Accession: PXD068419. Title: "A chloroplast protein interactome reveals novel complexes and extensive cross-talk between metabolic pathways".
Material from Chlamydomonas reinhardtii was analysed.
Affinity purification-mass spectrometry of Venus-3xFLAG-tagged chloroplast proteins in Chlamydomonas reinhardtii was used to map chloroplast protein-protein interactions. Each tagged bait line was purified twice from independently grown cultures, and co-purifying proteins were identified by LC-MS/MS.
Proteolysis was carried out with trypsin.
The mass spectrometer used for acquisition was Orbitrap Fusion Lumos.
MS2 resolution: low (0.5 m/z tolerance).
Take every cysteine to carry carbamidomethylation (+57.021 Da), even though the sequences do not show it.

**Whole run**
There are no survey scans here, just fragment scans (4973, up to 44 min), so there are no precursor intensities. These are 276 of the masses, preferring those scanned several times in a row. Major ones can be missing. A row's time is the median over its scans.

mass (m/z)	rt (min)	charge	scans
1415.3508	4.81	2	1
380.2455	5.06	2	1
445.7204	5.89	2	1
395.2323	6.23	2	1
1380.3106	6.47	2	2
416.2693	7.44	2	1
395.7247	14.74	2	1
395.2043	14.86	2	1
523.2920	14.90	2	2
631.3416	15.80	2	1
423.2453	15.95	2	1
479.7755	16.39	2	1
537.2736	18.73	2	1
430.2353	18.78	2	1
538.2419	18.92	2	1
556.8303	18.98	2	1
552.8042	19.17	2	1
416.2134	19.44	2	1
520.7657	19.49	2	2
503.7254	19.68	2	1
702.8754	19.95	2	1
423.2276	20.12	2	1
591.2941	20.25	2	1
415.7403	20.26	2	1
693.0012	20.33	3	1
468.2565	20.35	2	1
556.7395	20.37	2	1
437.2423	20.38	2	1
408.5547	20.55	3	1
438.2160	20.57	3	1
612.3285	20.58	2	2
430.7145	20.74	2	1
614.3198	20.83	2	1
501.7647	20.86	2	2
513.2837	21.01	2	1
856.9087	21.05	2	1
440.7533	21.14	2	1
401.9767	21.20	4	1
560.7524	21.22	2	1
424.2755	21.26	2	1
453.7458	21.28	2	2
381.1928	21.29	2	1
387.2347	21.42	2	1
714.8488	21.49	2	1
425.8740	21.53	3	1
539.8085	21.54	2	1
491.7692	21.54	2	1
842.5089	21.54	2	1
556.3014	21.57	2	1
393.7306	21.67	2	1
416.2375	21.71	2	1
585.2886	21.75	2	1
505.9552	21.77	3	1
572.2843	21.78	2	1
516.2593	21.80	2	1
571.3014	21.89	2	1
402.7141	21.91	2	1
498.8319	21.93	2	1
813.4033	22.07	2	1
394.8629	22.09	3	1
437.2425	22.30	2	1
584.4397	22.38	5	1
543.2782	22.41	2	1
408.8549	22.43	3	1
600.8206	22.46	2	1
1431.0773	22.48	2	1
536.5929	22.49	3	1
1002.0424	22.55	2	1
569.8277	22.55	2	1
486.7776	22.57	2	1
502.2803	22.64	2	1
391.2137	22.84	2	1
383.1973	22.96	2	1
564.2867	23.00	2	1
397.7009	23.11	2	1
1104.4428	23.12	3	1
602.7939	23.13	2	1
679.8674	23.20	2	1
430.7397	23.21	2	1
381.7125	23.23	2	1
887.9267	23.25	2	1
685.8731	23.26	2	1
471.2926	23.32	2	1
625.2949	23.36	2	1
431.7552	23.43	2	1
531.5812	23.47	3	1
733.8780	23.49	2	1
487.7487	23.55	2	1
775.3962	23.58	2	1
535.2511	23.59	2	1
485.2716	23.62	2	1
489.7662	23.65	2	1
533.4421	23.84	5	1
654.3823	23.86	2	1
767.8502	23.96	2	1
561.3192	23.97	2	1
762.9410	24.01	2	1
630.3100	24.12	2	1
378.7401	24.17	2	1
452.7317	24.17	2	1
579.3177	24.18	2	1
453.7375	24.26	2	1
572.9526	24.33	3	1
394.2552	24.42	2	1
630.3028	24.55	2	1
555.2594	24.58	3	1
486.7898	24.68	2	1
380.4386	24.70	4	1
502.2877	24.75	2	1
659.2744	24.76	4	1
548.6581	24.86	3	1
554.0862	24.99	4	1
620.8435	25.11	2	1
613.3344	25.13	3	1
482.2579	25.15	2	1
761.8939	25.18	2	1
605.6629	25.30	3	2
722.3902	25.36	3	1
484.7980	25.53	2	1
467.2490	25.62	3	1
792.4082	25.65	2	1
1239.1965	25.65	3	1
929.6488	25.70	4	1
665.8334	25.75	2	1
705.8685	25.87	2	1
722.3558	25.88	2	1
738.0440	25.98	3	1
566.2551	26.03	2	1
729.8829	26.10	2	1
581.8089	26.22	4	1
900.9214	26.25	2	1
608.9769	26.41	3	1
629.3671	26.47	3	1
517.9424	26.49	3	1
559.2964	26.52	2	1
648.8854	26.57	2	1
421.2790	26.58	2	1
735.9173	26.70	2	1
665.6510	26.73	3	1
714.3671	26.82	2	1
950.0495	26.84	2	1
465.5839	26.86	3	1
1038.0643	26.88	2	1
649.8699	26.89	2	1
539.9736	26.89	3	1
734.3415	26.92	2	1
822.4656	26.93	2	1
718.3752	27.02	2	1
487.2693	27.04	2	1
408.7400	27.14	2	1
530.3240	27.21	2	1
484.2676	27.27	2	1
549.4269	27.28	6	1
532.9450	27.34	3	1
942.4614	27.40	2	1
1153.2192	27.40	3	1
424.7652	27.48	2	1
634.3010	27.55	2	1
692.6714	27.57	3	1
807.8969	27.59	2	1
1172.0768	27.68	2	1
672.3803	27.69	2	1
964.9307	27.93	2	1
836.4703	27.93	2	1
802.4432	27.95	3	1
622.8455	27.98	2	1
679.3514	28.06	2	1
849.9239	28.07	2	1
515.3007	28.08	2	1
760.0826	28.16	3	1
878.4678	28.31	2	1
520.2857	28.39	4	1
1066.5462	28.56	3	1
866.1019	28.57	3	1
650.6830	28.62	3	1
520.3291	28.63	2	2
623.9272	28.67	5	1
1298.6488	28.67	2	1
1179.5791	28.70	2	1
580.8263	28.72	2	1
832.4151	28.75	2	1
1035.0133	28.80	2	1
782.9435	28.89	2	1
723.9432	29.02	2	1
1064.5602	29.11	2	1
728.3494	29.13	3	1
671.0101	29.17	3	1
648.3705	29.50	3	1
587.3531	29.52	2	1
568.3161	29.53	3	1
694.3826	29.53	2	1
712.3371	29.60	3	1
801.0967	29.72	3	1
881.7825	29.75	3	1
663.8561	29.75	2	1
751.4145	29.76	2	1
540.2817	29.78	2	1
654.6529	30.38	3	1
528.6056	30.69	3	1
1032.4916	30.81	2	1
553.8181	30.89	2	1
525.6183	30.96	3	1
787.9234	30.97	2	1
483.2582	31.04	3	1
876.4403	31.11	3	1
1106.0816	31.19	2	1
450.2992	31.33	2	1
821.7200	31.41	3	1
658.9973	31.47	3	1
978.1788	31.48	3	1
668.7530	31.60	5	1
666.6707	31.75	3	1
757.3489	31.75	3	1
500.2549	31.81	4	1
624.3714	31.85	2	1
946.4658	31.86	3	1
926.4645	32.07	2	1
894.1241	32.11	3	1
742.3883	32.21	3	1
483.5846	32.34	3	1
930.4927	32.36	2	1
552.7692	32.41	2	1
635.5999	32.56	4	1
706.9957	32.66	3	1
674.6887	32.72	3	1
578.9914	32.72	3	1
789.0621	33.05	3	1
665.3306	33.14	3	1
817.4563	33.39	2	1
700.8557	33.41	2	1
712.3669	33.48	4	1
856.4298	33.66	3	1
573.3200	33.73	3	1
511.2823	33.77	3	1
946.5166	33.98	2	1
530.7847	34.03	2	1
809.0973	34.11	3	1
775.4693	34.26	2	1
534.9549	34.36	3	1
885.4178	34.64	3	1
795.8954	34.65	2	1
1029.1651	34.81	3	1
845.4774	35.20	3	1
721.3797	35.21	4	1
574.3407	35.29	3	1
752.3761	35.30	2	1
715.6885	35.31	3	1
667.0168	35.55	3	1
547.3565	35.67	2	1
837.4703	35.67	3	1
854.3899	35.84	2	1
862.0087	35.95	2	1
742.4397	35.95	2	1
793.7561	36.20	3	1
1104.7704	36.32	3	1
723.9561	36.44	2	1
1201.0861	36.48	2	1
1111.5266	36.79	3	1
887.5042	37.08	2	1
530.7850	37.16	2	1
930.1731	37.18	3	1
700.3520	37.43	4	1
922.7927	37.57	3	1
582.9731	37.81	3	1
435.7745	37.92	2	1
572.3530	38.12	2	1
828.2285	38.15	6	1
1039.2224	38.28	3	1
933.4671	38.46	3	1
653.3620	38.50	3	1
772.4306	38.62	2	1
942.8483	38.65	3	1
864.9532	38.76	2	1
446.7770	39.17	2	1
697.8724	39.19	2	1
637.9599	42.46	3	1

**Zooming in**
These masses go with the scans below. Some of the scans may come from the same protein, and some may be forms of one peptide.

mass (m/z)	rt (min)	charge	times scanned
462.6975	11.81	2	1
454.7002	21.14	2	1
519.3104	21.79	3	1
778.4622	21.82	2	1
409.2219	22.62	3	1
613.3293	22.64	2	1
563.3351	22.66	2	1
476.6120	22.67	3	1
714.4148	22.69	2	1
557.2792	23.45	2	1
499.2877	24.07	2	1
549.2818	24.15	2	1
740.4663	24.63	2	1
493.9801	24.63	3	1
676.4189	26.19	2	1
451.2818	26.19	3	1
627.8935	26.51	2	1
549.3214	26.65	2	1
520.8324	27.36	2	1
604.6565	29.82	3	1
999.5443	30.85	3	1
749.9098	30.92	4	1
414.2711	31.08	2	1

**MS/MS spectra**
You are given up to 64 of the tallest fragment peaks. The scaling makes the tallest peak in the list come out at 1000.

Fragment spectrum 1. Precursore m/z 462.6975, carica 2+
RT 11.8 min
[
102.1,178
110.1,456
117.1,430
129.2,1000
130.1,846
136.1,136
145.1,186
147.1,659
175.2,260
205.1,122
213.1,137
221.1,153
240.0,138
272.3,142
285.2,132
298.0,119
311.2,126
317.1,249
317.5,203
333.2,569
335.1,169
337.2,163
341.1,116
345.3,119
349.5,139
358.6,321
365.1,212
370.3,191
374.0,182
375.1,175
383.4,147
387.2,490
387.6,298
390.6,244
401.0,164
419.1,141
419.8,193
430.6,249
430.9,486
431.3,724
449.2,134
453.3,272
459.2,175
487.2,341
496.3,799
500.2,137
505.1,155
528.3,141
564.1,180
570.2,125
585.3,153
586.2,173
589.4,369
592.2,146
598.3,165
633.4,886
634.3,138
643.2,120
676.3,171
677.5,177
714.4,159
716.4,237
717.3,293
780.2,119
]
Putative IDs:
#1 SGM(ox)HYGEK | high, 99%
Protein: Small ribosomal subunit protein uS2c (rps2, A0A218N8X3)
Fragment assignments: {"y1": 147.1, "y3": 333.2, "y4": 496.3, "y5": 633.4, "y6": 780.2, "b2": 145.1, "b5": 592.2, "y1-H2O": 129.2, "a2": 117.1, "H immonium": 110.1, "Y immonium": 136.1, "y5 13C": 634.3}

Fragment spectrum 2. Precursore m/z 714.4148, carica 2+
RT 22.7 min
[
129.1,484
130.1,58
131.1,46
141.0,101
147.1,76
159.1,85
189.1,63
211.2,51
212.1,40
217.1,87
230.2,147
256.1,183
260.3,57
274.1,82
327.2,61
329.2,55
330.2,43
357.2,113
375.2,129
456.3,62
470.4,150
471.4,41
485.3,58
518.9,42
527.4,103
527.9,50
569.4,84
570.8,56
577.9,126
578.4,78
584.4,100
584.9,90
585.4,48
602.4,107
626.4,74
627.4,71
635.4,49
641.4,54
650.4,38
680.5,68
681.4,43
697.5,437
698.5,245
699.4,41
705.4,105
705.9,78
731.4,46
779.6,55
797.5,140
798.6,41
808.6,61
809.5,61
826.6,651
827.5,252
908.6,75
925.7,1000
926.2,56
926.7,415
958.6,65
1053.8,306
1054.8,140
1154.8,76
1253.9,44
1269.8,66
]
Putative IDs:
#1 GTDTKVEARPLIK | high, 99%
Protein: Small ribosomal subunit protein uS2c (rps2, A0A218N8X3)
Fragment assignments: {"y1": 147.1, "y2": 260.3, "y4": 470.4, "y5": 626.4, "y6": 697.5, "y7": 826.6, "y8": 925.7, "y9": 1053.8, "y9++": 527.4, "y10": 1154.8, "y10++": 577.9, "y11": 1269.8, "y11++": 635.4, "b2": 159.1, "b3": 274.1, "b4": 375.2, "b6": 602.4, "b7": 731.4, "b9": 958.6, "b11++": 584.9, "y1-H2O": 129.1, "y6-NH3": 680.5, "y7-H2O": 808.6, "y7-NH3": 809.5, "y8-NH3": 908.6, "b2-H2O": 141.0, "b3-H2O": 256.1, "b4-H2O": 357.2, "b5-H2O": 485.3, "b6-H2O": 584.4, "a12": 1253.9, "precursor-H2O++": 705.4, "y4 13C": 471.4, "y6 13C": 698.5, "y7 13C": 827.5, "y9 13C": 1054.8}

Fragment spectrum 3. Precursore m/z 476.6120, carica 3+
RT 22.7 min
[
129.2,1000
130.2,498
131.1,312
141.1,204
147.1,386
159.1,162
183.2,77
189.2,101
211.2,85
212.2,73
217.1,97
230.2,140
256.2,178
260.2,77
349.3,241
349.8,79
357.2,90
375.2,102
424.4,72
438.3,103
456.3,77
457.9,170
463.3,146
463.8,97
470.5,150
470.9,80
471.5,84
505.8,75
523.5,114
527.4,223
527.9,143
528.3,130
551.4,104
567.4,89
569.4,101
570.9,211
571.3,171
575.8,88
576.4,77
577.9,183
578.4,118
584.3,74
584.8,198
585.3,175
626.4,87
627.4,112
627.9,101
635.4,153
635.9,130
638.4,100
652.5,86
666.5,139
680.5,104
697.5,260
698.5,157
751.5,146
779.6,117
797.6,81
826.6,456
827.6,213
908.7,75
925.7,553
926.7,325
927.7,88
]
Same neutral mass as scan 2, at another charge and at about the same time. Recurring here: scan 2's y4, y5, y6, y7, y8, y9++, y10++ and y11++.
Putative IDs:
#1 GTDTKVEARPLIK | high, 99%
Protein: Small ribosomal subunit protein uS2c (rps2, A0A218N8X3)
Fragment assignments: {"y1": 147.1, "y2": 260.2, "y4": 470.5, "y5": 626.4, "y6": 697.5, "y6++": 349.3, "y7": 826.6, "y8": 925.7, "y8++": 463.3, "y9++": 527.4, "y10++": 577.9, "y11++": 635.4, "b2": 159.1, "b4": 375.2, "b11++": 584.8, "y1-H2O": 129.2, "y6-NH3": 680.5, "y8-NH3": 908.7, "b2-H2O": 141.1, "b3-H2O": 256.2, "b6-H2O": 584.3, "b11-H2O++": 575.8, "b4-H2O or b7-H2O++": 357.2, "y7 13C": 827.6, "y8 13C": 926.7}

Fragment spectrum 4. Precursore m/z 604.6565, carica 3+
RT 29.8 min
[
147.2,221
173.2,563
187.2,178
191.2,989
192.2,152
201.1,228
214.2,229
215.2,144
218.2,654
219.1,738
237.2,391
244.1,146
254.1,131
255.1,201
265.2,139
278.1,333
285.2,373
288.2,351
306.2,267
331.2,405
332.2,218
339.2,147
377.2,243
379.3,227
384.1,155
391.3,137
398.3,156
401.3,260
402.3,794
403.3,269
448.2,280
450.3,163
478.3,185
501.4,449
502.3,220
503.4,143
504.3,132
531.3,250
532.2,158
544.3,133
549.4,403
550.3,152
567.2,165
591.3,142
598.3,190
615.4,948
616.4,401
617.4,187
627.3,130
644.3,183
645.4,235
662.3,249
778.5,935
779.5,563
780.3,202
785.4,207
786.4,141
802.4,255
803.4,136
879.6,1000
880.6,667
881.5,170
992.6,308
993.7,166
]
Putative IDs:
#1 FASIENGTLTYNVAIAK | high, 99%
Protein: Small ribosomal subunit protein uS2c (rps2, A0A218N8X3)
Fragment assignments: {"y1": 147.2, "y2": 218.2, "y3": 331.2, "y4": 402.3, "y5": 501.4, "y6": 615.4, "y7": 778.5, "y8": 879.6, "y9": 992.6, "b2": 219.1, "b3": 306.2, "b6": 662.3, "b3-H2O": 288.2, "b4-H2O": 401.3, "b6-H2O": 644.3, "b6-NH3": 645.4, "b8-H2O": 802.4, "a2": 191.2, "a3": 278.1, "a4": 391.3, "b2-H2O or y2-NH3": 201.1, "y4 13C": 403.3, "y6 13C": 616.4, "y7 13C": 779.5, "b8-H2O 13C": 803.4, "y8 13C": 880.6, "y9 13C": 993.7}

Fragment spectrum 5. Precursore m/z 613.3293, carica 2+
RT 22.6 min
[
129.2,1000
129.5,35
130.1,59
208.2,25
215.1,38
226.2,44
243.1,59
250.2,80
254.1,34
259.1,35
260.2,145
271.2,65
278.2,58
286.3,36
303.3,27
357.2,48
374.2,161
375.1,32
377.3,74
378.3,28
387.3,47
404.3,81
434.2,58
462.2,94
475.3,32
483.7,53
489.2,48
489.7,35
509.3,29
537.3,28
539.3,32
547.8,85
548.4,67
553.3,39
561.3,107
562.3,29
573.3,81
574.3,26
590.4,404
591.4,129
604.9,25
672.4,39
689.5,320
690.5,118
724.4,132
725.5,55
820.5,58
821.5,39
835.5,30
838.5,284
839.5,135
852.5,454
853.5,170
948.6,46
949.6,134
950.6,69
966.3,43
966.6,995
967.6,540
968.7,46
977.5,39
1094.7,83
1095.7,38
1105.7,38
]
Putative IDs:
#1 MKNYVWTRK | high, 99%
Protein: Small ribosomal subunit protein uS2c (rps2, A0A218N8X3)
Fragment assignments: {"y2": 303.3, "y3": 404.3, "y4": 590.4, "y5": 689.5, "y6": 852.5, "y7": 966.6, "y8": 1094.7, "y8++": 547.8, "b2": 260.2, "b3": 374.2, "b4": 537.3, "b7++": 462.2, "y1-H2O": 129.2, "y2-NH3": 286.3, "y3-NH3": 387.3, "y4-NH3": 573.3, "y5-NH3": 672.4, "y6-NH3": 835.5, "y7-H2O": 948.6, "y7-NH3": 949.6, "b2-NH3": 243.1, "b3-NH3": 357.2, "a4": 509.3, "b3 13C": 375.1, "y4-NH3 13C": 574.3, "y4 13C": 591.4, "y5 13C": 690.5, "y6 13C": 853.5, "y7-NH3 13C": 950.6, "y7 13C": 967.6, "y8 13C": 1095.7}

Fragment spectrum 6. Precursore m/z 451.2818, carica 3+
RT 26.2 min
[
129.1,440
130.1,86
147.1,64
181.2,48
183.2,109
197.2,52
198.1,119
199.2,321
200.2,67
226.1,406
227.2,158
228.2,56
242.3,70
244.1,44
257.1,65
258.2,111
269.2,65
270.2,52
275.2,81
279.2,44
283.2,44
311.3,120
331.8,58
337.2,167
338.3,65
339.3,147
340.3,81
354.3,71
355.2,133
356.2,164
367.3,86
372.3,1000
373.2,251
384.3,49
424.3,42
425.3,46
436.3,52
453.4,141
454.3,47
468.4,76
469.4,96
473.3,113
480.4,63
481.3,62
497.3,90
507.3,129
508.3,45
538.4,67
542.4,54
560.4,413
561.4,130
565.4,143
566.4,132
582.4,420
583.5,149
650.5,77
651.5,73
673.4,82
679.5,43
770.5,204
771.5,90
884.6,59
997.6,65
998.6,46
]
Putative IDs:
#1 IIKLNPLSTPQK | high, 99%
Protein: Small ribosomal subunit protein uS2c (rps2, A0A218N8X3)
Fragment assignments: {"y1": 147.1, "y2": 275.2, "y3": 372.3, "y4": 473.3, "y5": 560.4, "y6": 673.4, "y7": 770.5, "y8": 884.6, "y9": 997.6, "b4": 468.4, "b5": 582.4, "b6": 679.5, "y1-H2O": 129.1, "y2-H2O": 257.1, "y2-NH3": 258.2, "y3-H2O": 354.3, "y5-H2O": 542.4, "b5-NH3": 565.4, "a2": 199.2, "y6++ or b3-H2O": 337.2, "b3 or y3-NH3": 355.2, "y3 13C": 373.2, "y5 13C": 561.4, "b5 13C": 583.5, "y7 13C": 771.5, "y9 13C": 998.6}

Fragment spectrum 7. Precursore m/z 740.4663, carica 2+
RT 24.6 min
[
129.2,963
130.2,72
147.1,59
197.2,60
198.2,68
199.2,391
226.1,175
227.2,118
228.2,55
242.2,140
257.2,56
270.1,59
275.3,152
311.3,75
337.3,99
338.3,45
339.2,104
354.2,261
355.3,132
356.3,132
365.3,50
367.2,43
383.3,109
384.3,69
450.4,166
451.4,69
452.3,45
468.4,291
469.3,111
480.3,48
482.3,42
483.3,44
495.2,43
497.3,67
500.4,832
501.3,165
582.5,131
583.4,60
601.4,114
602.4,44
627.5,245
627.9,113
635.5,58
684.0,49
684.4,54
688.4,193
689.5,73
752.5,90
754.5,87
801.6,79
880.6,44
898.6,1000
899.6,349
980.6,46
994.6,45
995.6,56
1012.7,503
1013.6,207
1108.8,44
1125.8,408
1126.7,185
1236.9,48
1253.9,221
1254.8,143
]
Against scan 6, this peptide measures about 128.09 Da heavier. Recurring here: that scan's b4, b5 and y1. Moved by the same mass: scan 6's y3 to 500.4 (y4 here), y4 to 601.4 (y5 here), y5 to 688.4 (y6 here), y6 to 801.6 (y7 here), y7 to 898.6 (y8 here).
Putative IDs:
#1 IIKLNPLSTPQKK | high, 99%
Protein: Small ribosomal subunit protein uS2c (rps2, A0A218N8X3)
Fragment assignments: {"y1": 147.1, "y2": 275.3, "y4": 500.4, "y5": 601.4, "y6": 688.4, "y7": 801.6, "y8": 898.6, "y9": 1012.7, "y10": 1125.8, "y11": 1253.9, "y11++": 627.5, "y12++": 684.0, "b2": 227.2, "b3": 355.3, "b4": 468.4, "b5": 582.5, "b9": 980.6, "y1-H2O": 129.2, "y2-H2O": 257.2, "y4-H2O": 482.3, "y4-NH3": 483.3, "y8-H2O": 880.6, "y9-H2O": 994.6, "y9-NH3": 995.6, "y10-NH3": 1108.8, "b3-H2O": 337.3, "b4-H2O": 450.4, "a2": 199.2, "b4 13C": 469.3, "y4 13C": 501.3, "y5 13C": 602.4, "y6 13C": 689.5, "y8 13C": 899.6, "y9 13C": 1013.6, "y10 13C": 1126.7, "y11 13C": 1254.8}

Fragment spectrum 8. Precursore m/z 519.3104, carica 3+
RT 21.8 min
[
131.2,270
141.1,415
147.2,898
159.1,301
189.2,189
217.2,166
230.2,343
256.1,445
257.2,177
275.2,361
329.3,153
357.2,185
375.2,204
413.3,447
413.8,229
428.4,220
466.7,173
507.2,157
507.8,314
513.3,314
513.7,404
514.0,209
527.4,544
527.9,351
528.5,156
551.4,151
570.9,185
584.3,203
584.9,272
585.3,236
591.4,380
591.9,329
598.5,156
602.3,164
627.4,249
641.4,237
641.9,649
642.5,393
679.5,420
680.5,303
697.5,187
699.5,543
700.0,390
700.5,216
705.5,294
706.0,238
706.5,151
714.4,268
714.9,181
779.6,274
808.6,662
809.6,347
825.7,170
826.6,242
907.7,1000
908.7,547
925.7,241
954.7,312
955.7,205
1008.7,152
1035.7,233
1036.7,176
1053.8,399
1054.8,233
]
Compared with scan 2, this peptide measures about 128.09 Da heavier. Recurring here: that scan's b2, b4, b6, b11++ and y1. Moved by the same mass, divided by the ion's charge: scan 2's y4 to 598.5 (y5 here), y6 to 825.7 (y7 here), y7 to 954.7 (y8 here), y8 to 1053.8 (y9 here), y9++ to 591.4 (y10++ here).
Putative IDs:
#1 GTDTKVEARPLIKK | high, 99%
Protein: Small ribosomal subunit protein uS2c (rps2, A0A218N8X3)
Fragment assignments: {"y1": 147.2, "y2": 275.2, "y5": 598.5, "y7": 825.7, "y7++": 413.3, "y8": 954.7, "y9": 1053.8, "y9++": 527.4, "y10++": 591.4, "y12++": 699.5, "b2": 159.1, "b4": 375.2, "b6": 602.3, "b11++": 584.9, "b12++": 641.4, "b13++": 705.5, "b2-H2O": 141.1, "b3-H2O": 256.1, "b6-H2O": 584.3, "a2": 131.2, "b4-H2O or b7-H2O++": 357.2, "y11+++ or b12+++": 428.4, "precursor-H2O+++": 513.7, "y8 13C": 955.7, "y9 13C": 1054.8}

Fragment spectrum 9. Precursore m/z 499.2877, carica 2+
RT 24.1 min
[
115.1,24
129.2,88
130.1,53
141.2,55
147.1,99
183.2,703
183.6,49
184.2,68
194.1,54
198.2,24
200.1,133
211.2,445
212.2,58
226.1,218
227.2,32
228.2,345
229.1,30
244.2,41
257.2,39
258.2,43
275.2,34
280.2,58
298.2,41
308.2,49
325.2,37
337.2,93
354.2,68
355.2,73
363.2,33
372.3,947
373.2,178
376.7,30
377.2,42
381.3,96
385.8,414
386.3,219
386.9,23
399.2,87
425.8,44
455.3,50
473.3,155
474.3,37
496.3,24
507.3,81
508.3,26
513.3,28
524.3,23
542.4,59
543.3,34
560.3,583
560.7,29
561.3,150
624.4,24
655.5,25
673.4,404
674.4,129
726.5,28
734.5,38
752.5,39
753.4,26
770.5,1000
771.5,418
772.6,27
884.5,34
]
Relative to scan 6, the neutral mass is about 354.26 Da lighter. Shared peaks include that scan's y1, y2, y3, y4, y5, y6, y7 and y8. Shifted by that mass: scan 6's b5 to 228.2 (b2 here), b6 to 325.2 (b3 here).
Putative IDs:
#1 LNPLSTPQK | high, 99%
Protein: Small ribosomal subunit protein uS2c (rps2, A0A218N8X3)
Fragment assignments: {"y1": 147.1, "y2": 275.2, "y3": 372.3, "y4": 473.3, "y5": 560.3, "y6": 673.4, "y6++": 337.2, "y7": 770.5, "y7++": 385.8, "y8": 884.5, "b2": 228.2, "b3": 325.2, "y1-H2O": 129.2, "y2-H2O": 257.2, "y2-NH3": 258.2, "y3-H2O": 354.2, "y3-NH3": 355.2, "y4-H2O": 455.3, "y5-H2O": 542.4, "y6-H2O": 655.5, "y7-H2O": 752.5, "b2-NH3": 211.2, "b3-NH3": 308.2, "b5-H2O": 507.3, "a2": 200.1, "y3 13C": 373.2, "y4 13C": 474.3, "y6 13C": 674.4, "y7 13C": 771.5}

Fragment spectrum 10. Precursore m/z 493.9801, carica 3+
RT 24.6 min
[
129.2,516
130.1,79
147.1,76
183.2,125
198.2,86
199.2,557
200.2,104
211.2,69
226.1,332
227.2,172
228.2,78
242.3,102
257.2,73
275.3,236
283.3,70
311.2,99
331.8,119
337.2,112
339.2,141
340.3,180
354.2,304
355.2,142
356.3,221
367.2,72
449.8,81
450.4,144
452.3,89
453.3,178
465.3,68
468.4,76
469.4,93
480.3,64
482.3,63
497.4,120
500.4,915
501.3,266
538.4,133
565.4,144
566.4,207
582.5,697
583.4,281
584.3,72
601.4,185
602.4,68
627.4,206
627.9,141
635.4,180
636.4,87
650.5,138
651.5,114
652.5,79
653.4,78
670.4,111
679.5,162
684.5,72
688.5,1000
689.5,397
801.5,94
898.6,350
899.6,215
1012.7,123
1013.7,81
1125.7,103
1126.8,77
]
The same neutral mass as scan 7, in a different charge state and at about the same time. Recurring here: that scan's y4, y5, y6, y7, y8, y9, y10 and y11++.
Putative IDs:
#1 IIKLNPLSTPQKK | high, 99%
Protein: Small ribosomal subunit protein uS2c (rps2, A0A218N8X3)
Fragment assignments: {"y1": 147.1, "y2": 275.3, "y4": 500.4, "y5": 601.4, "y6": 688.5, "y7": 801.5, "y8": 898.6, "y8++": 449.8, "y9": 1012.7, "y10": 1125.7, "y11++": 627.4, "b4": 468.4, "b5": 582.5, "b6": 679.5, "b6++": 340.3, "y1-H2O": 129.2, "y2-H2O": 257.2, "y6-H2O": 670.4, "b3-H2O": 337.2, "b5-NH3": 565.4, "a2": 199.2, "y4 13C": 501.3, "y5 13C": 602.4, "y6 13C": 689.5, "y8 13C": 899.6, "y9 13C": 1013.7, "y10 13C": 1126.8}

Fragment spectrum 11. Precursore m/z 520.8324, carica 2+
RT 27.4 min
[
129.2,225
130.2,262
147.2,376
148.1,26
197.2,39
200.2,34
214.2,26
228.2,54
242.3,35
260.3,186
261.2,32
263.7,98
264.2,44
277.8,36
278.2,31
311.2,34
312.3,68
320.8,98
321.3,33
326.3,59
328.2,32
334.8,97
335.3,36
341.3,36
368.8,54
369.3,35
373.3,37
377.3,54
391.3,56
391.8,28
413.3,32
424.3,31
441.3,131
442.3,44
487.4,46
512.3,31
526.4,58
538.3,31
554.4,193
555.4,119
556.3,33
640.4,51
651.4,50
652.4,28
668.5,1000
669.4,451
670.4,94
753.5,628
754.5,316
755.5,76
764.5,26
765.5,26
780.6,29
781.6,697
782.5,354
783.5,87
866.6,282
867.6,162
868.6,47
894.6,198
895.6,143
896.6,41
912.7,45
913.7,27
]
Putative IDs:
#1 GRNLINLLK | high, 99%
Protein: Small ribosomal subunit protein uS2c (rps2, A0A218N8X3)
Fragment assignments: {"y1": 147.2, "y2": 260.3, "y3": 373.3, "y4": 487.4, "b2": 214.2, "b3": 328.2, "b4": 441.3, "b5": 554.4, "b6": 668.5, "b6++": 334.8, "b7": 781.6, "b8": 894.6, "y1-H2O": 129.2, "y1-NH3": 130.2, "y2-H2O": 242.3, "b2-NH3": 197.2, "b3-NH3": 311.2, "b4-NH3": 424.3, "b6-NH3": 651.4, "b7-NH3": 764.5, "a4": 413.3, "a5": 526.4, "a6": 640.4, "a8": 866.6, "b4 13C": 442.3, "b6-NH3 13C": 652.4, "b6 13C": 669.4, "b7 13C": 782.5, "b8 13C": 895.6}

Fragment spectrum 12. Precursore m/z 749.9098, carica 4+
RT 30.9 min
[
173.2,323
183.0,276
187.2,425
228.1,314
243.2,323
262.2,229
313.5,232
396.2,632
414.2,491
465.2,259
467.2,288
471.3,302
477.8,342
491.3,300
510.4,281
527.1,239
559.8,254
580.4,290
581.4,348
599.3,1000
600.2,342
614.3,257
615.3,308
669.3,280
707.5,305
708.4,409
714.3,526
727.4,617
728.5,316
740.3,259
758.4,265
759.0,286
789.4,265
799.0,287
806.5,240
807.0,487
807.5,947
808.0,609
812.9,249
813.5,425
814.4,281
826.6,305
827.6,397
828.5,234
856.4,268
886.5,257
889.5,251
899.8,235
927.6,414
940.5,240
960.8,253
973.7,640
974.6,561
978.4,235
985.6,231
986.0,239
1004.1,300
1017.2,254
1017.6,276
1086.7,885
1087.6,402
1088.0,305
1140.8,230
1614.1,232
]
Putative IDs:
#1 INNQNGSAGNLTTVPTNTILFVKPNLGAK | fairly high, 90%
Protein: Small ribosomal subunit protein uS2c (rps2, A0A218N8X3)
Fragment assignments: {"y6": 599.3, "y7": 727.4, "y8": 826.6, "y9": 973.7, "y10": 1086.7, "y14++": 758.4, "y15++": 807.0, "b2": 228.1, "b9": 856.4, "b18++": 899.8, "y6-H2O": 581.4, "y6 13C": 600.2, "y10 13C": 1087.6}

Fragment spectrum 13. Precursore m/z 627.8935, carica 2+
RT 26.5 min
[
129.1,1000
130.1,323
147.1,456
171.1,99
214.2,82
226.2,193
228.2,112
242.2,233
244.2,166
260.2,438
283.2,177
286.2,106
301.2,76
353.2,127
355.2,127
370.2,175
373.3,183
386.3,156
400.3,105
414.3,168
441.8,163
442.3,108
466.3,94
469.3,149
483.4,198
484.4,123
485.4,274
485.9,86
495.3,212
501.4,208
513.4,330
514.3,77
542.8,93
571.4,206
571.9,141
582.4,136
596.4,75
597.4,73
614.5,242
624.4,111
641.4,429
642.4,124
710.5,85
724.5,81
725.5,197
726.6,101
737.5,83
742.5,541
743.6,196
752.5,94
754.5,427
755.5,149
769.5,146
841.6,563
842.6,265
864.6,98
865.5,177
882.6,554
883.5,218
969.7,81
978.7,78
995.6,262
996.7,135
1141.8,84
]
Putative IDs:
#1 LGDKVQIQIIK | high, 99%
Protein: Small ribosomal subunit protein uS2c (rps2, A0A218N8X3)
Fragment assignments: {"y1": 147.1, "y2": 260.2, "y3": 373.3, "y4": 501.4, "y5": 614.5, "y6": 742.5, "y7": 841.6, "y8": 969.7, "y10": 1141.8, "y10++": 571.4, "b2": 171.1, "b3": 286.2, "b4": 414.3, "b5": 513.4, "b6": 641.4, "b7": 754.5, "b8": 882.6, "b9": 995.6, "y1-H2O": 129.1, "y2-H2O": 242.2, "y3-H2O": 355.2, "y4-H2O": 483.4, "y5-H2O": 596.4, "y6-NH3": 725.5, "b5-H2O": 495.3, "b6-NH3": 624.4, "b7-NH3": 737.5, "b8-H2O": 864.6, "b8-NH3": 865.5, "b9-NH3": 978.7, "a4": 386.3, "y8++ or a5": 485.4, "b5 13C": 514.3, "b6 13C": 642.4, "y6-NH3 13C": 726.6, "y6 13C": 743.6, "b7 13C": 755.5, "y7 13C": 842.6, "b8 13C": 883.5, "b9 13C": 996.7}

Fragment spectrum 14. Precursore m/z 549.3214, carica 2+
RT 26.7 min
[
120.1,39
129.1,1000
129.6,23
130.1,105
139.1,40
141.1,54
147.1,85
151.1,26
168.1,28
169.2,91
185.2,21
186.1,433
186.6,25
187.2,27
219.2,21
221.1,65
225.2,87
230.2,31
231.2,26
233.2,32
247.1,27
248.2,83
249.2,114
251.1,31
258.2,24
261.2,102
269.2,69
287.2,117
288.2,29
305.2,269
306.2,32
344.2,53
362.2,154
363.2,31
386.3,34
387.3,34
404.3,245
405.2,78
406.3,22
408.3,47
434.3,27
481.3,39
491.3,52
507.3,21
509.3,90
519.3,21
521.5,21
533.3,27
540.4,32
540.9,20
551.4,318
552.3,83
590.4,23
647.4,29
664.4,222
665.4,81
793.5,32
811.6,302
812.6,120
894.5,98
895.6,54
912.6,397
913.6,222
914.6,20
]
Putative IDs:
#1 GKTFLFVGTK | high, 99%
Protein: Small ribosomal subunit protein uS2c (rps2, A0A218N8X3)
Fragment assignments: {"y1": 147.1, "y2": 248.2, "y3": 305.2, "y4": 404.3, "y5": 551.4, "y6": 664.4, "y7": 811.6, "y8": 912.6, "b2": 186.1, "b3": 287.2, "b4": 434.3, "y1-H2O": 129.1, "y2-H2O": 230.2, "y4-H2O": 386.3, "y4-NH3": 387.3, "y5-H2O": 533.3, "y6-NH3": 647.4, "y8-H2O": 894.5, "b2-H2O": 168.1, "b2-NH3": 169.2, "b3-H2O": 269.2, "precursor-H2O++": 540.4, "F immonium": 120.1, "y4 13C": 405.2, "y5 13C": 552.3, "y6 13C": 665.4, "y7 13C": 812.6, "y8 13C": 913.6}

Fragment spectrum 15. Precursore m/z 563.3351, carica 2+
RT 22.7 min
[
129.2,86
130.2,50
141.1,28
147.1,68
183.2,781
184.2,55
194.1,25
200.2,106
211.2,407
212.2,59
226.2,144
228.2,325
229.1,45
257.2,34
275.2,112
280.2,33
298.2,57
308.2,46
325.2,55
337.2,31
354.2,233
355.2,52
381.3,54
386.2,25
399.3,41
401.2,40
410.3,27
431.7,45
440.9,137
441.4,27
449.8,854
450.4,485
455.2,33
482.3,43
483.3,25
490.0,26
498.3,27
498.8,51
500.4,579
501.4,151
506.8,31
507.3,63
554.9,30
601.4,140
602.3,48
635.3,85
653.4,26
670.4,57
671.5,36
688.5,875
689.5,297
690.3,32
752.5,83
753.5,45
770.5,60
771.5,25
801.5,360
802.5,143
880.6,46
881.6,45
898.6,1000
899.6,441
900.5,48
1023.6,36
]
Compared with scan 9, the neutral mass is about 128.09 Da heavier. The peaks in common include scan 9's b2, b3 and y1. Moved by the same mass, divided by the ion's charge: that scan's y3 to 500.4 (y4 here), y4 to 601.4 (y5 here), y5 to 688.5 (y6 here), y6 to 801.5 (y7 here), y6++ to 401.2 (y7++ here).
Putative IDs:
#1 LNPLSTPQKK | high, 99%
Protein: Small ribosomal subunit protein uS2c (rps2, A0A218N8X3)
Fragment assignments: {"y1": 147.1, "y2": 275.2, "y4": 500.4, "y5": 601.4, "y6": 688.5, "y7": 801.5, "y7++": 401.2, "y8": 898.6, "y8++": 449.8, "y9++": 506.8, "b2": 228.2, "b3": 325.2, "y1-H2O": 129.2, "y2-H2O": 257.2, "y3-NH3": 386.2, "y4-H2O": 482.3, "y6-H2O": 670.4, "y8-H2O": 880.6, "y8-H2O++": 440.9, "b2-NH3": 211.2, "b3-NH3": 308.2, "b5-H2O": 507.3, "a2": 200.2, "a4": 410.3, "y4 13C": 501.4, "y5 13C": 602.3, "y6 13C": 689.5, "y7 13C": 802.5, "y8 13C": 899.6}

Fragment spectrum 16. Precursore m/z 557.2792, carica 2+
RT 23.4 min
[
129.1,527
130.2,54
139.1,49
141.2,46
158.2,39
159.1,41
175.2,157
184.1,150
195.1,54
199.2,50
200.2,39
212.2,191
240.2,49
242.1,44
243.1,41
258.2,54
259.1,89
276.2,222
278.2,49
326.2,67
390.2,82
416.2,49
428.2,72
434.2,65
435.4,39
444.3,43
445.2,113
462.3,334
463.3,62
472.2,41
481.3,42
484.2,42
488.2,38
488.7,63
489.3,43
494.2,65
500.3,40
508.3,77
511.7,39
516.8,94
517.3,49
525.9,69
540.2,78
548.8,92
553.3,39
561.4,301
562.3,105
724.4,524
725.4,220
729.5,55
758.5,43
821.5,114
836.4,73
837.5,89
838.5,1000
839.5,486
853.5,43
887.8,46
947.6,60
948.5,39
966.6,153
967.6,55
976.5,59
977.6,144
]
Putative IDs:
#1 M(ox)KNYVWTR | high, 99%
Protein: Small ribosomal subunit protein uS2c (rps2, A0A218N8X3)
Fragment assignments: {"y1": 175.2, "y3": 462.3, "y4": 561.4, "y5": 724.4, "y6": 838.5, "y7": 966.6, "b3": 390.2, "b4": 553.3, "y1-NH3": 158.2, "y3-H2O": 444.3, "y3-NH3": 445.2, "b2-NH3": 259.1, "b2 or y2": 276.2, "y6-NH3 or b6-NH3": 821.5, "W immonium": 159.1, "y3 13C": 463.3, "y4 13C": 562.3, "y5 13C": 725.4, "y6 13C": 839.5, "y7 13C": 967.6}

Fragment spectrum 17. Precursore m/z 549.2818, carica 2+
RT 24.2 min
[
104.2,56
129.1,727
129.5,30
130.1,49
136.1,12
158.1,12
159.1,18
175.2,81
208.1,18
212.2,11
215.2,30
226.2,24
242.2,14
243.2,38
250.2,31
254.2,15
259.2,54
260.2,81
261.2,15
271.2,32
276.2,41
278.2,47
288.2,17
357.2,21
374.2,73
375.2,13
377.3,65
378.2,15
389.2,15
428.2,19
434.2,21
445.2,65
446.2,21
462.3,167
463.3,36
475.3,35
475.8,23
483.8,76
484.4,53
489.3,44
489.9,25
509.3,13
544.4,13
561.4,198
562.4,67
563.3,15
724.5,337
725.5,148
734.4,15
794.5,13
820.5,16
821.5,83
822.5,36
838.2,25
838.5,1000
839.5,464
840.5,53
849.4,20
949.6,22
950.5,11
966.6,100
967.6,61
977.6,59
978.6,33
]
Compared with scan 16, the neutral mass is about 15.99 Da lighter. Recurring here: that scan's y1, y3, y4, y5, y6 and y7. Moved by the same mass: that scan's b3 to 374.2.
Putative IDs:
#1 MKNYVWTR | high, 99%
Protein: Small ribosomal subunit protein uS2c (rps2, A0A218N8X3)
Fragment assignments: {"y1": 175.2, "y2": 276.2, "y3": 462.3, "y4": 561.4, "y5": 724.5, "y6": 838.5, "y7": 966.6, "y7++": 483.8, "b2": 260.2, "b3": 374.2, "b6": 822.5, "y2-NH3": 259.2, "y3-NH3": 445.2, "y6-NH3": 821.5, "y7-NH3": 949.6, "b2-NH3": 243.2, "b3-NH3": 357.2, "Y immonium": 136.1, "W immonium": 159.1, "b3 13C": 375.2, "y3-NH3 13C": 446.2, "y3 13C": 463.3, "y4 13C": 562.4, "y5 13C": 725.5, "y6 13C": 839.5, "y7-NH3 13C": 950.5, "y7 13C": 967.6}

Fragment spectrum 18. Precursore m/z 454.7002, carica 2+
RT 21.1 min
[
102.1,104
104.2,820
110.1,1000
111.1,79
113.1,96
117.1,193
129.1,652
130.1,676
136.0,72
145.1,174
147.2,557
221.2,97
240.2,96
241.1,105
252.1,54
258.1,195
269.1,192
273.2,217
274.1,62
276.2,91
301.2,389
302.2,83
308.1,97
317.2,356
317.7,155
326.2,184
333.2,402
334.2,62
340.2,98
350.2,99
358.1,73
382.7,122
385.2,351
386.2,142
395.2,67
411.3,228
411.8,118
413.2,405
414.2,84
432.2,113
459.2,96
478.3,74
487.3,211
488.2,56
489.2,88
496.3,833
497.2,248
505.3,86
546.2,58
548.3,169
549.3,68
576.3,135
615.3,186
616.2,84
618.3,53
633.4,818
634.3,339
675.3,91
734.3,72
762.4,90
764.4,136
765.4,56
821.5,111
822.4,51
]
Compared with scan 1, the neutral mass is about 15.99 Da lighter. Shared peaks include that scan's b2, y1, y3, y4 and y5. Shifted by that mass: scan 1's b5 to 576.3, y6 to 764.4.
Putative IDs:
#1 SGMHYGEK | high, 99%
Protein: Small ribosomal subunit protein uS2c (rps2, A0A218N8X3)
Fragment assignments: {"y1": 147.2, "y3": 333.2, "y4": 496.3, "y5": 633.4, "y6": 764.4, "y6++": 382.7, "y7": 821.5, "y7++": 411.3, "b2": 145.1, "b4": 413.2, "b5": 576.3, "b7": 762.4, "y1-H2O": 129.1, "y4-H2O": 478.3, "b4-H2O": 395.2, "a2": 117.1, "a5": 548.3, "a7": 734.3, "b3-H2O or y2-H2O": 258.1, "b3 or y2": 276.2, "y5++ or b6++": 317.2, "y5-H2O or b6-H2O": 615.3, "M immonium": 104.2, "H immonium": 110.1, "Y immonium": 136.0, "b4 13C": 414.2, "y4 13C": 497.2, "y5 13C": 634.3, "y6 13C": 765.4, "y7 13C": 822.4}

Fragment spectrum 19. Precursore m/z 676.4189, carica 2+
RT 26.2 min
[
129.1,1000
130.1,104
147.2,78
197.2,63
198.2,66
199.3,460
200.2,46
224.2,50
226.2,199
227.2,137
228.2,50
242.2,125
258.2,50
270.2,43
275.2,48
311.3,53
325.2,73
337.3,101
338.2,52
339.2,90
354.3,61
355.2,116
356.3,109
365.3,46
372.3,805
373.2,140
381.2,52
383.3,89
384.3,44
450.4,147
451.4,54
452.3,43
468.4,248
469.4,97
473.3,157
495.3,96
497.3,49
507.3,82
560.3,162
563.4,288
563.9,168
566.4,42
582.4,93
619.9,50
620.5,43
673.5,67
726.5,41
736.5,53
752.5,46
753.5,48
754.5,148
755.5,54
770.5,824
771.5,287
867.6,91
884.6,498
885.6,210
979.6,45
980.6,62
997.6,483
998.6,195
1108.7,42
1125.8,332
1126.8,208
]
The same neutral mass as scan 6, in a different charge state and at about the same time. Shared peaks include that scan's y2, y3, y4, y5, y6, y7, y8 and y9.
Putative IDs:
#1 IIKLNPLSTPQK | high, 99%
Protein: Small ribosomal subunit protein uS2c (rps2, A0A218N8X3)
Fragment assignments: {"y1": 147.2, "y2": 275.2, "y3": 372.3, "y4": 473.3, "y5": 560.3, "y6": 673.5, "y7": 770.5, "y8": 884.6, "y9": 997.6, "y10": 1125.8, "y10++": 563.4, "y11++": 619.9, "b2": 227.2, "b4": 468.4, "b5": 582.4, "y1-H2O": 129.1, "y2-NH3": 258.2, "y3-H2O": 354.3, "y7-H2O": 752.5, "y7-NH3": 753.5, "y8-NH3": 867.6, "y9-H2O": 979.6, "y10-NH3": 1108.7, "b4-H2O": 450.4, "a2": 199.3, "b3-H2O or y6++": 337.3, "b3 or y3-NH3": 355.2, "y3 13C": 373.2, "b4 13C": 469.4, "y7 13C": 771.5, "y8 13C": 885.6, "y9 13C": 998.6, "y10 13C": 1126.8}

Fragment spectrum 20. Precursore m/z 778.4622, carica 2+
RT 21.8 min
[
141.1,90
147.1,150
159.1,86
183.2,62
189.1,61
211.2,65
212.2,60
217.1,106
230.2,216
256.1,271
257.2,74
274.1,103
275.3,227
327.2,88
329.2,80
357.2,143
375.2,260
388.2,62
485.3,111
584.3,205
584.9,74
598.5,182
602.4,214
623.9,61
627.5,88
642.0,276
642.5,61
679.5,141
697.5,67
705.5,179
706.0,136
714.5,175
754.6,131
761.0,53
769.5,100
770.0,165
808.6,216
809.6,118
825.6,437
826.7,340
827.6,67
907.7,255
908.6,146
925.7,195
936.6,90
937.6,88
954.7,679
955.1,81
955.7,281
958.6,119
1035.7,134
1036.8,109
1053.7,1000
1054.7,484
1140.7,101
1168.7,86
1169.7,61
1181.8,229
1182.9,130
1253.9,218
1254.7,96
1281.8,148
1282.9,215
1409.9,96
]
Same neutral mass as scan 8, at another charge and at about the same time. Recurring here: that scan's b11++, b13++, y1, y2, y5, y7, y8 and y9.
Putative IDs:
#1 GTDTKVEARPLIKK | high, 99%
Protein: Small ribosomal subunit protein uS2c (rps2, A0A218N8X3)
Fragment assignments: {"y1": 147.1, "y2": 275.3, "y3": 388.2, "y5": 598.5, "y6": 754.6, "y7": 825.6, "y8": 954.7, "y9": 1053.7, "y10": 1181.8, "y11": 1282.9, "y11++": 642.0, "b2": 159.1, "b3": 274.1, "b4": 375.2, "b6": 602.4, "b9": 958.6, "b11": 1168.7, "b11++": 584.9, "b12": 1281.8, "b13": 1409.9, "b13++": 705.5, "y7-NH3": 808.6, "y8-H2O": 936.6, "y9-H2O": 1035.7, "b2-H2O": 141.1, "b3-H2O": 256.1, "b4-H2O": 357.2, "b5-H2O": 485.3, "b6-H2O": 584.3, "a11": 1140.7, "precursor-H2O++": 769.5, "y7-NH3 13C": 809.6, "y9-H2O 13C": 1036.8, "y9 13C": 1054.7, "b11 13C": 1169.7, "y10 13C": 1182.9}

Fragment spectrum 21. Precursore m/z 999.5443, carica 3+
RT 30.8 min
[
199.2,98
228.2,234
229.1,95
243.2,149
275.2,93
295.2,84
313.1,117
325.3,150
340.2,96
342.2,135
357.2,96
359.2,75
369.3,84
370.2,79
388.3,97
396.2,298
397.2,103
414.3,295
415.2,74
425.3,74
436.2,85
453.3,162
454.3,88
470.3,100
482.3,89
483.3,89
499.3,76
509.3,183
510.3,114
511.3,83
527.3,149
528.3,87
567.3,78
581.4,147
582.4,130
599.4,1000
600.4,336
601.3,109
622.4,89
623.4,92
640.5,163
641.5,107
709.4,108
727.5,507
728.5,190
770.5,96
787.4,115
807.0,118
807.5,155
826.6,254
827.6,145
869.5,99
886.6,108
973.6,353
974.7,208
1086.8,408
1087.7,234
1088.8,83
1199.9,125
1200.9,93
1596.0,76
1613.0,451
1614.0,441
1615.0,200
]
Same neutral mass as scan 12, at another charge and at about the same time. Shared peaks include scan 12's b2, y6, y7, y8, y9, y10 and y15++.
Putative IDs:
#1 INNQNGSAGNLTTVPTNTILFVKPNLGAK | high, 99%
Protein: Small ribosomal subunit protein uS2c (rps2, A0A218N8X3)
Fragment assignments: {"y3": 275.2, "y4": 388.3, "y6": 599.4, "y7": 727.5, "y8": 826.6, "y9": 973.6, "y10": 1086.8, "y15": 1613.0, "y15++": 807.5, "b2": 228.2, "b3": 342.2, "b4": 470.3, "y6-H2O": 581.4, "y15-NH3": 1596.0, "b4-NH3": 453.3, "b5-NH3": 567.3, "b6-H2O": 623.4, "y11 or b23++": 1199.9, "y6 13C": 600.4, "y7 13C": 728.5, "y8 13C": 827.6, "y9 13C": 974.7, "y10 13C": 1087.7, "y15 13C": 1614.0}

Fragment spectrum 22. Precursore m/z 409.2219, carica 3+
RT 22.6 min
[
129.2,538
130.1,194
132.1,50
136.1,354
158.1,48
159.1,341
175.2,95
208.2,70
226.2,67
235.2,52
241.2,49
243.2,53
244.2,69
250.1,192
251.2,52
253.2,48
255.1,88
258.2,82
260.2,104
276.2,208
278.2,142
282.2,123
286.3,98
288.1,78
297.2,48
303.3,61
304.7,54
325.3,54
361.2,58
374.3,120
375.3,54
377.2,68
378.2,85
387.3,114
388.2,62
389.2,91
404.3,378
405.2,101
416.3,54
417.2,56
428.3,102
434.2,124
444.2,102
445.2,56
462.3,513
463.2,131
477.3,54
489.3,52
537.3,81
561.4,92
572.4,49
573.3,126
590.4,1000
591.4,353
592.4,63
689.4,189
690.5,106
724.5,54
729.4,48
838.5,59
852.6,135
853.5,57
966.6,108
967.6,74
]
Same neutral mass as scan 5, at another charge and at about the same time. Recurring here: that scan's b4, b7++, y2, y3, y4, y5, y6 and y7.
Putative IDs:
#1 MKNYVWTRK | high, 99%
Protein: Small ribosomal subunit protein uS2c (rps2, A0A218N8X3)
Fragment assignments: {"y2": 303.3, "y3": 404.3, "y4": 590.4, "y5": 689.4, "y6": 852.6, "y7": 966.6, "b2": 260.2, "b3": 374.3, "b4": 537.3, "b7++": 462.3, "y1-H2O": 129.2, "y2-NH3": 286.3, "y3-NH3": 387.3, "y4-H2O": 572.4, "y4-NH3": 573.3, "b2-NH3": 243.2, "Y immonium": 136.1, "W immonium": 159.1, "y3 13C": 405.2, "y4 13C": 591.4, "y5 13C": 690.5, "y6 13C": 853.5, "y7 13C": 967.6}

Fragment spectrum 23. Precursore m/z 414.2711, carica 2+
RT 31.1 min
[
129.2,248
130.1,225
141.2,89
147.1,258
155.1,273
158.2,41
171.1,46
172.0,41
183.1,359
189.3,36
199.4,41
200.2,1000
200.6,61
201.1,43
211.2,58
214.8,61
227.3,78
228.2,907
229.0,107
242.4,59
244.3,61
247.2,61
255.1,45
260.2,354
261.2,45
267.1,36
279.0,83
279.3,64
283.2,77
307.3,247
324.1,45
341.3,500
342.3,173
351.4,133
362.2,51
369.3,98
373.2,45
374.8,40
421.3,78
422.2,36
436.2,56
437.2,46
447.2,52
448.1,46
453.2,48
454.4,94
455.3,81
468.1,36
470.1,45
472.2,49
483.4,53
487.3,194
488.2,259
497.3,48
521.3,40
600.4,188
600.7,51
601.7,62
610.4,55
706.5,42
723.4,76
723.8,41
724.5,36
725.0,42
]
Relative to scan 11, this peptide measures about 213.12 Da lighter. Recurring here: that scan's y1, y2 and y4. Moved by the same mass: that scan's b4 to 228.2 (b2 here), b5 to 341.3 (b3 here), b6 to 455.3 (b4 here).
Putative IDs:
#1 NLINLLK | fairly high, 95%
Protein: Small ribosomal subunit protein uS2c (rps2, A0A218N8X3)
Fragment assignments: {"y1": 147.1, "y2": 260.2, "y4": 487.3, "y5": 600.4, "b2": 228.2, "b3": 341.3, "b4": 455.3, "y1-H2O": 129.2, "b2-NH3": 211.2, "a2": 200.2}

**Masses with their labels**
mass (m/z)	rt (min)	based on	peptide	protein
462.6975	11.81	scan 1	SGM(ox)HYGEK	rps2
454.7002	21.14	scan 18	SGMHYGEK	rps2
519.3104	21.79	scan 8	GTDTKVEARPLIKK	rps2
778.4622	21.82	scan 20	GTDTKVEARPLIKK	rps2
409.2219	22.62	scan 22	MKNYVWTRK	rps2
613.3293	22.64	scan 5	MKNYVWTRK	rps2
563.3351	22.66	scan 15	LNPLSTPQKK	rps2
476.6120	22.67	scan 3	GTDTKVEARPLIK	rps2
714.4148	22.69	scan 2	GTDTKVEARPLIK	rps2
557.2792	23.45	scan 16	M(ox)KNYVWTR	rps2
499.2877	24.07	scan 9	LNPLSTPQK	rps2
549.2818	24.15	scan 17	MKNYVWTR	rps2
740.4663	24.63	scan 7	IIKLNPLSTPQKK	rps2
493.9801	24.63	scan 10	IIKLNPLSTPQKK	rps2
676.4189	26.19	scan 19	IIKLNPLSTPQK	rps2
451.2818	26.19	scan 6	IIKLNPLSTPQK	rps2
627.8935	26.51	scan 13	LGDKVQIQIIK	rps2
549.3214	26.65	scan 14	GKTFLFVGTK	rps2
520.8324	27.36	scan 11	GRNLINLLK	rps2
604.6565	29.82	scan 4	FASIENGTLTYNVAIAK	rps2
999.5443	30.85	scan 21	INNQNGSAGNLTTVPTNTILFVKPNLGAK	rps2
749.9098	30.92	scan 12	INNQNGSAGNLTTVPTNTILFVKPNLGAK	rps2
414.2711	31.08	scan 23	NLINLLK	rps2

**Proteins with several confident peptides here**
- Scans 1, 2, 3, 4, 5, 6, 7, 8, 9, 10, 11, 12, 13, 14, 15, 16, 17, 18, 19, 20, 21, 22 and 23: 15 peptides of Small ribosomal subunit protein uS2c (rps2, A0A218N8X3). These scans cover residues 239-308, 321-328, 336-344, 346-368 and 387-396 of its 910 residues.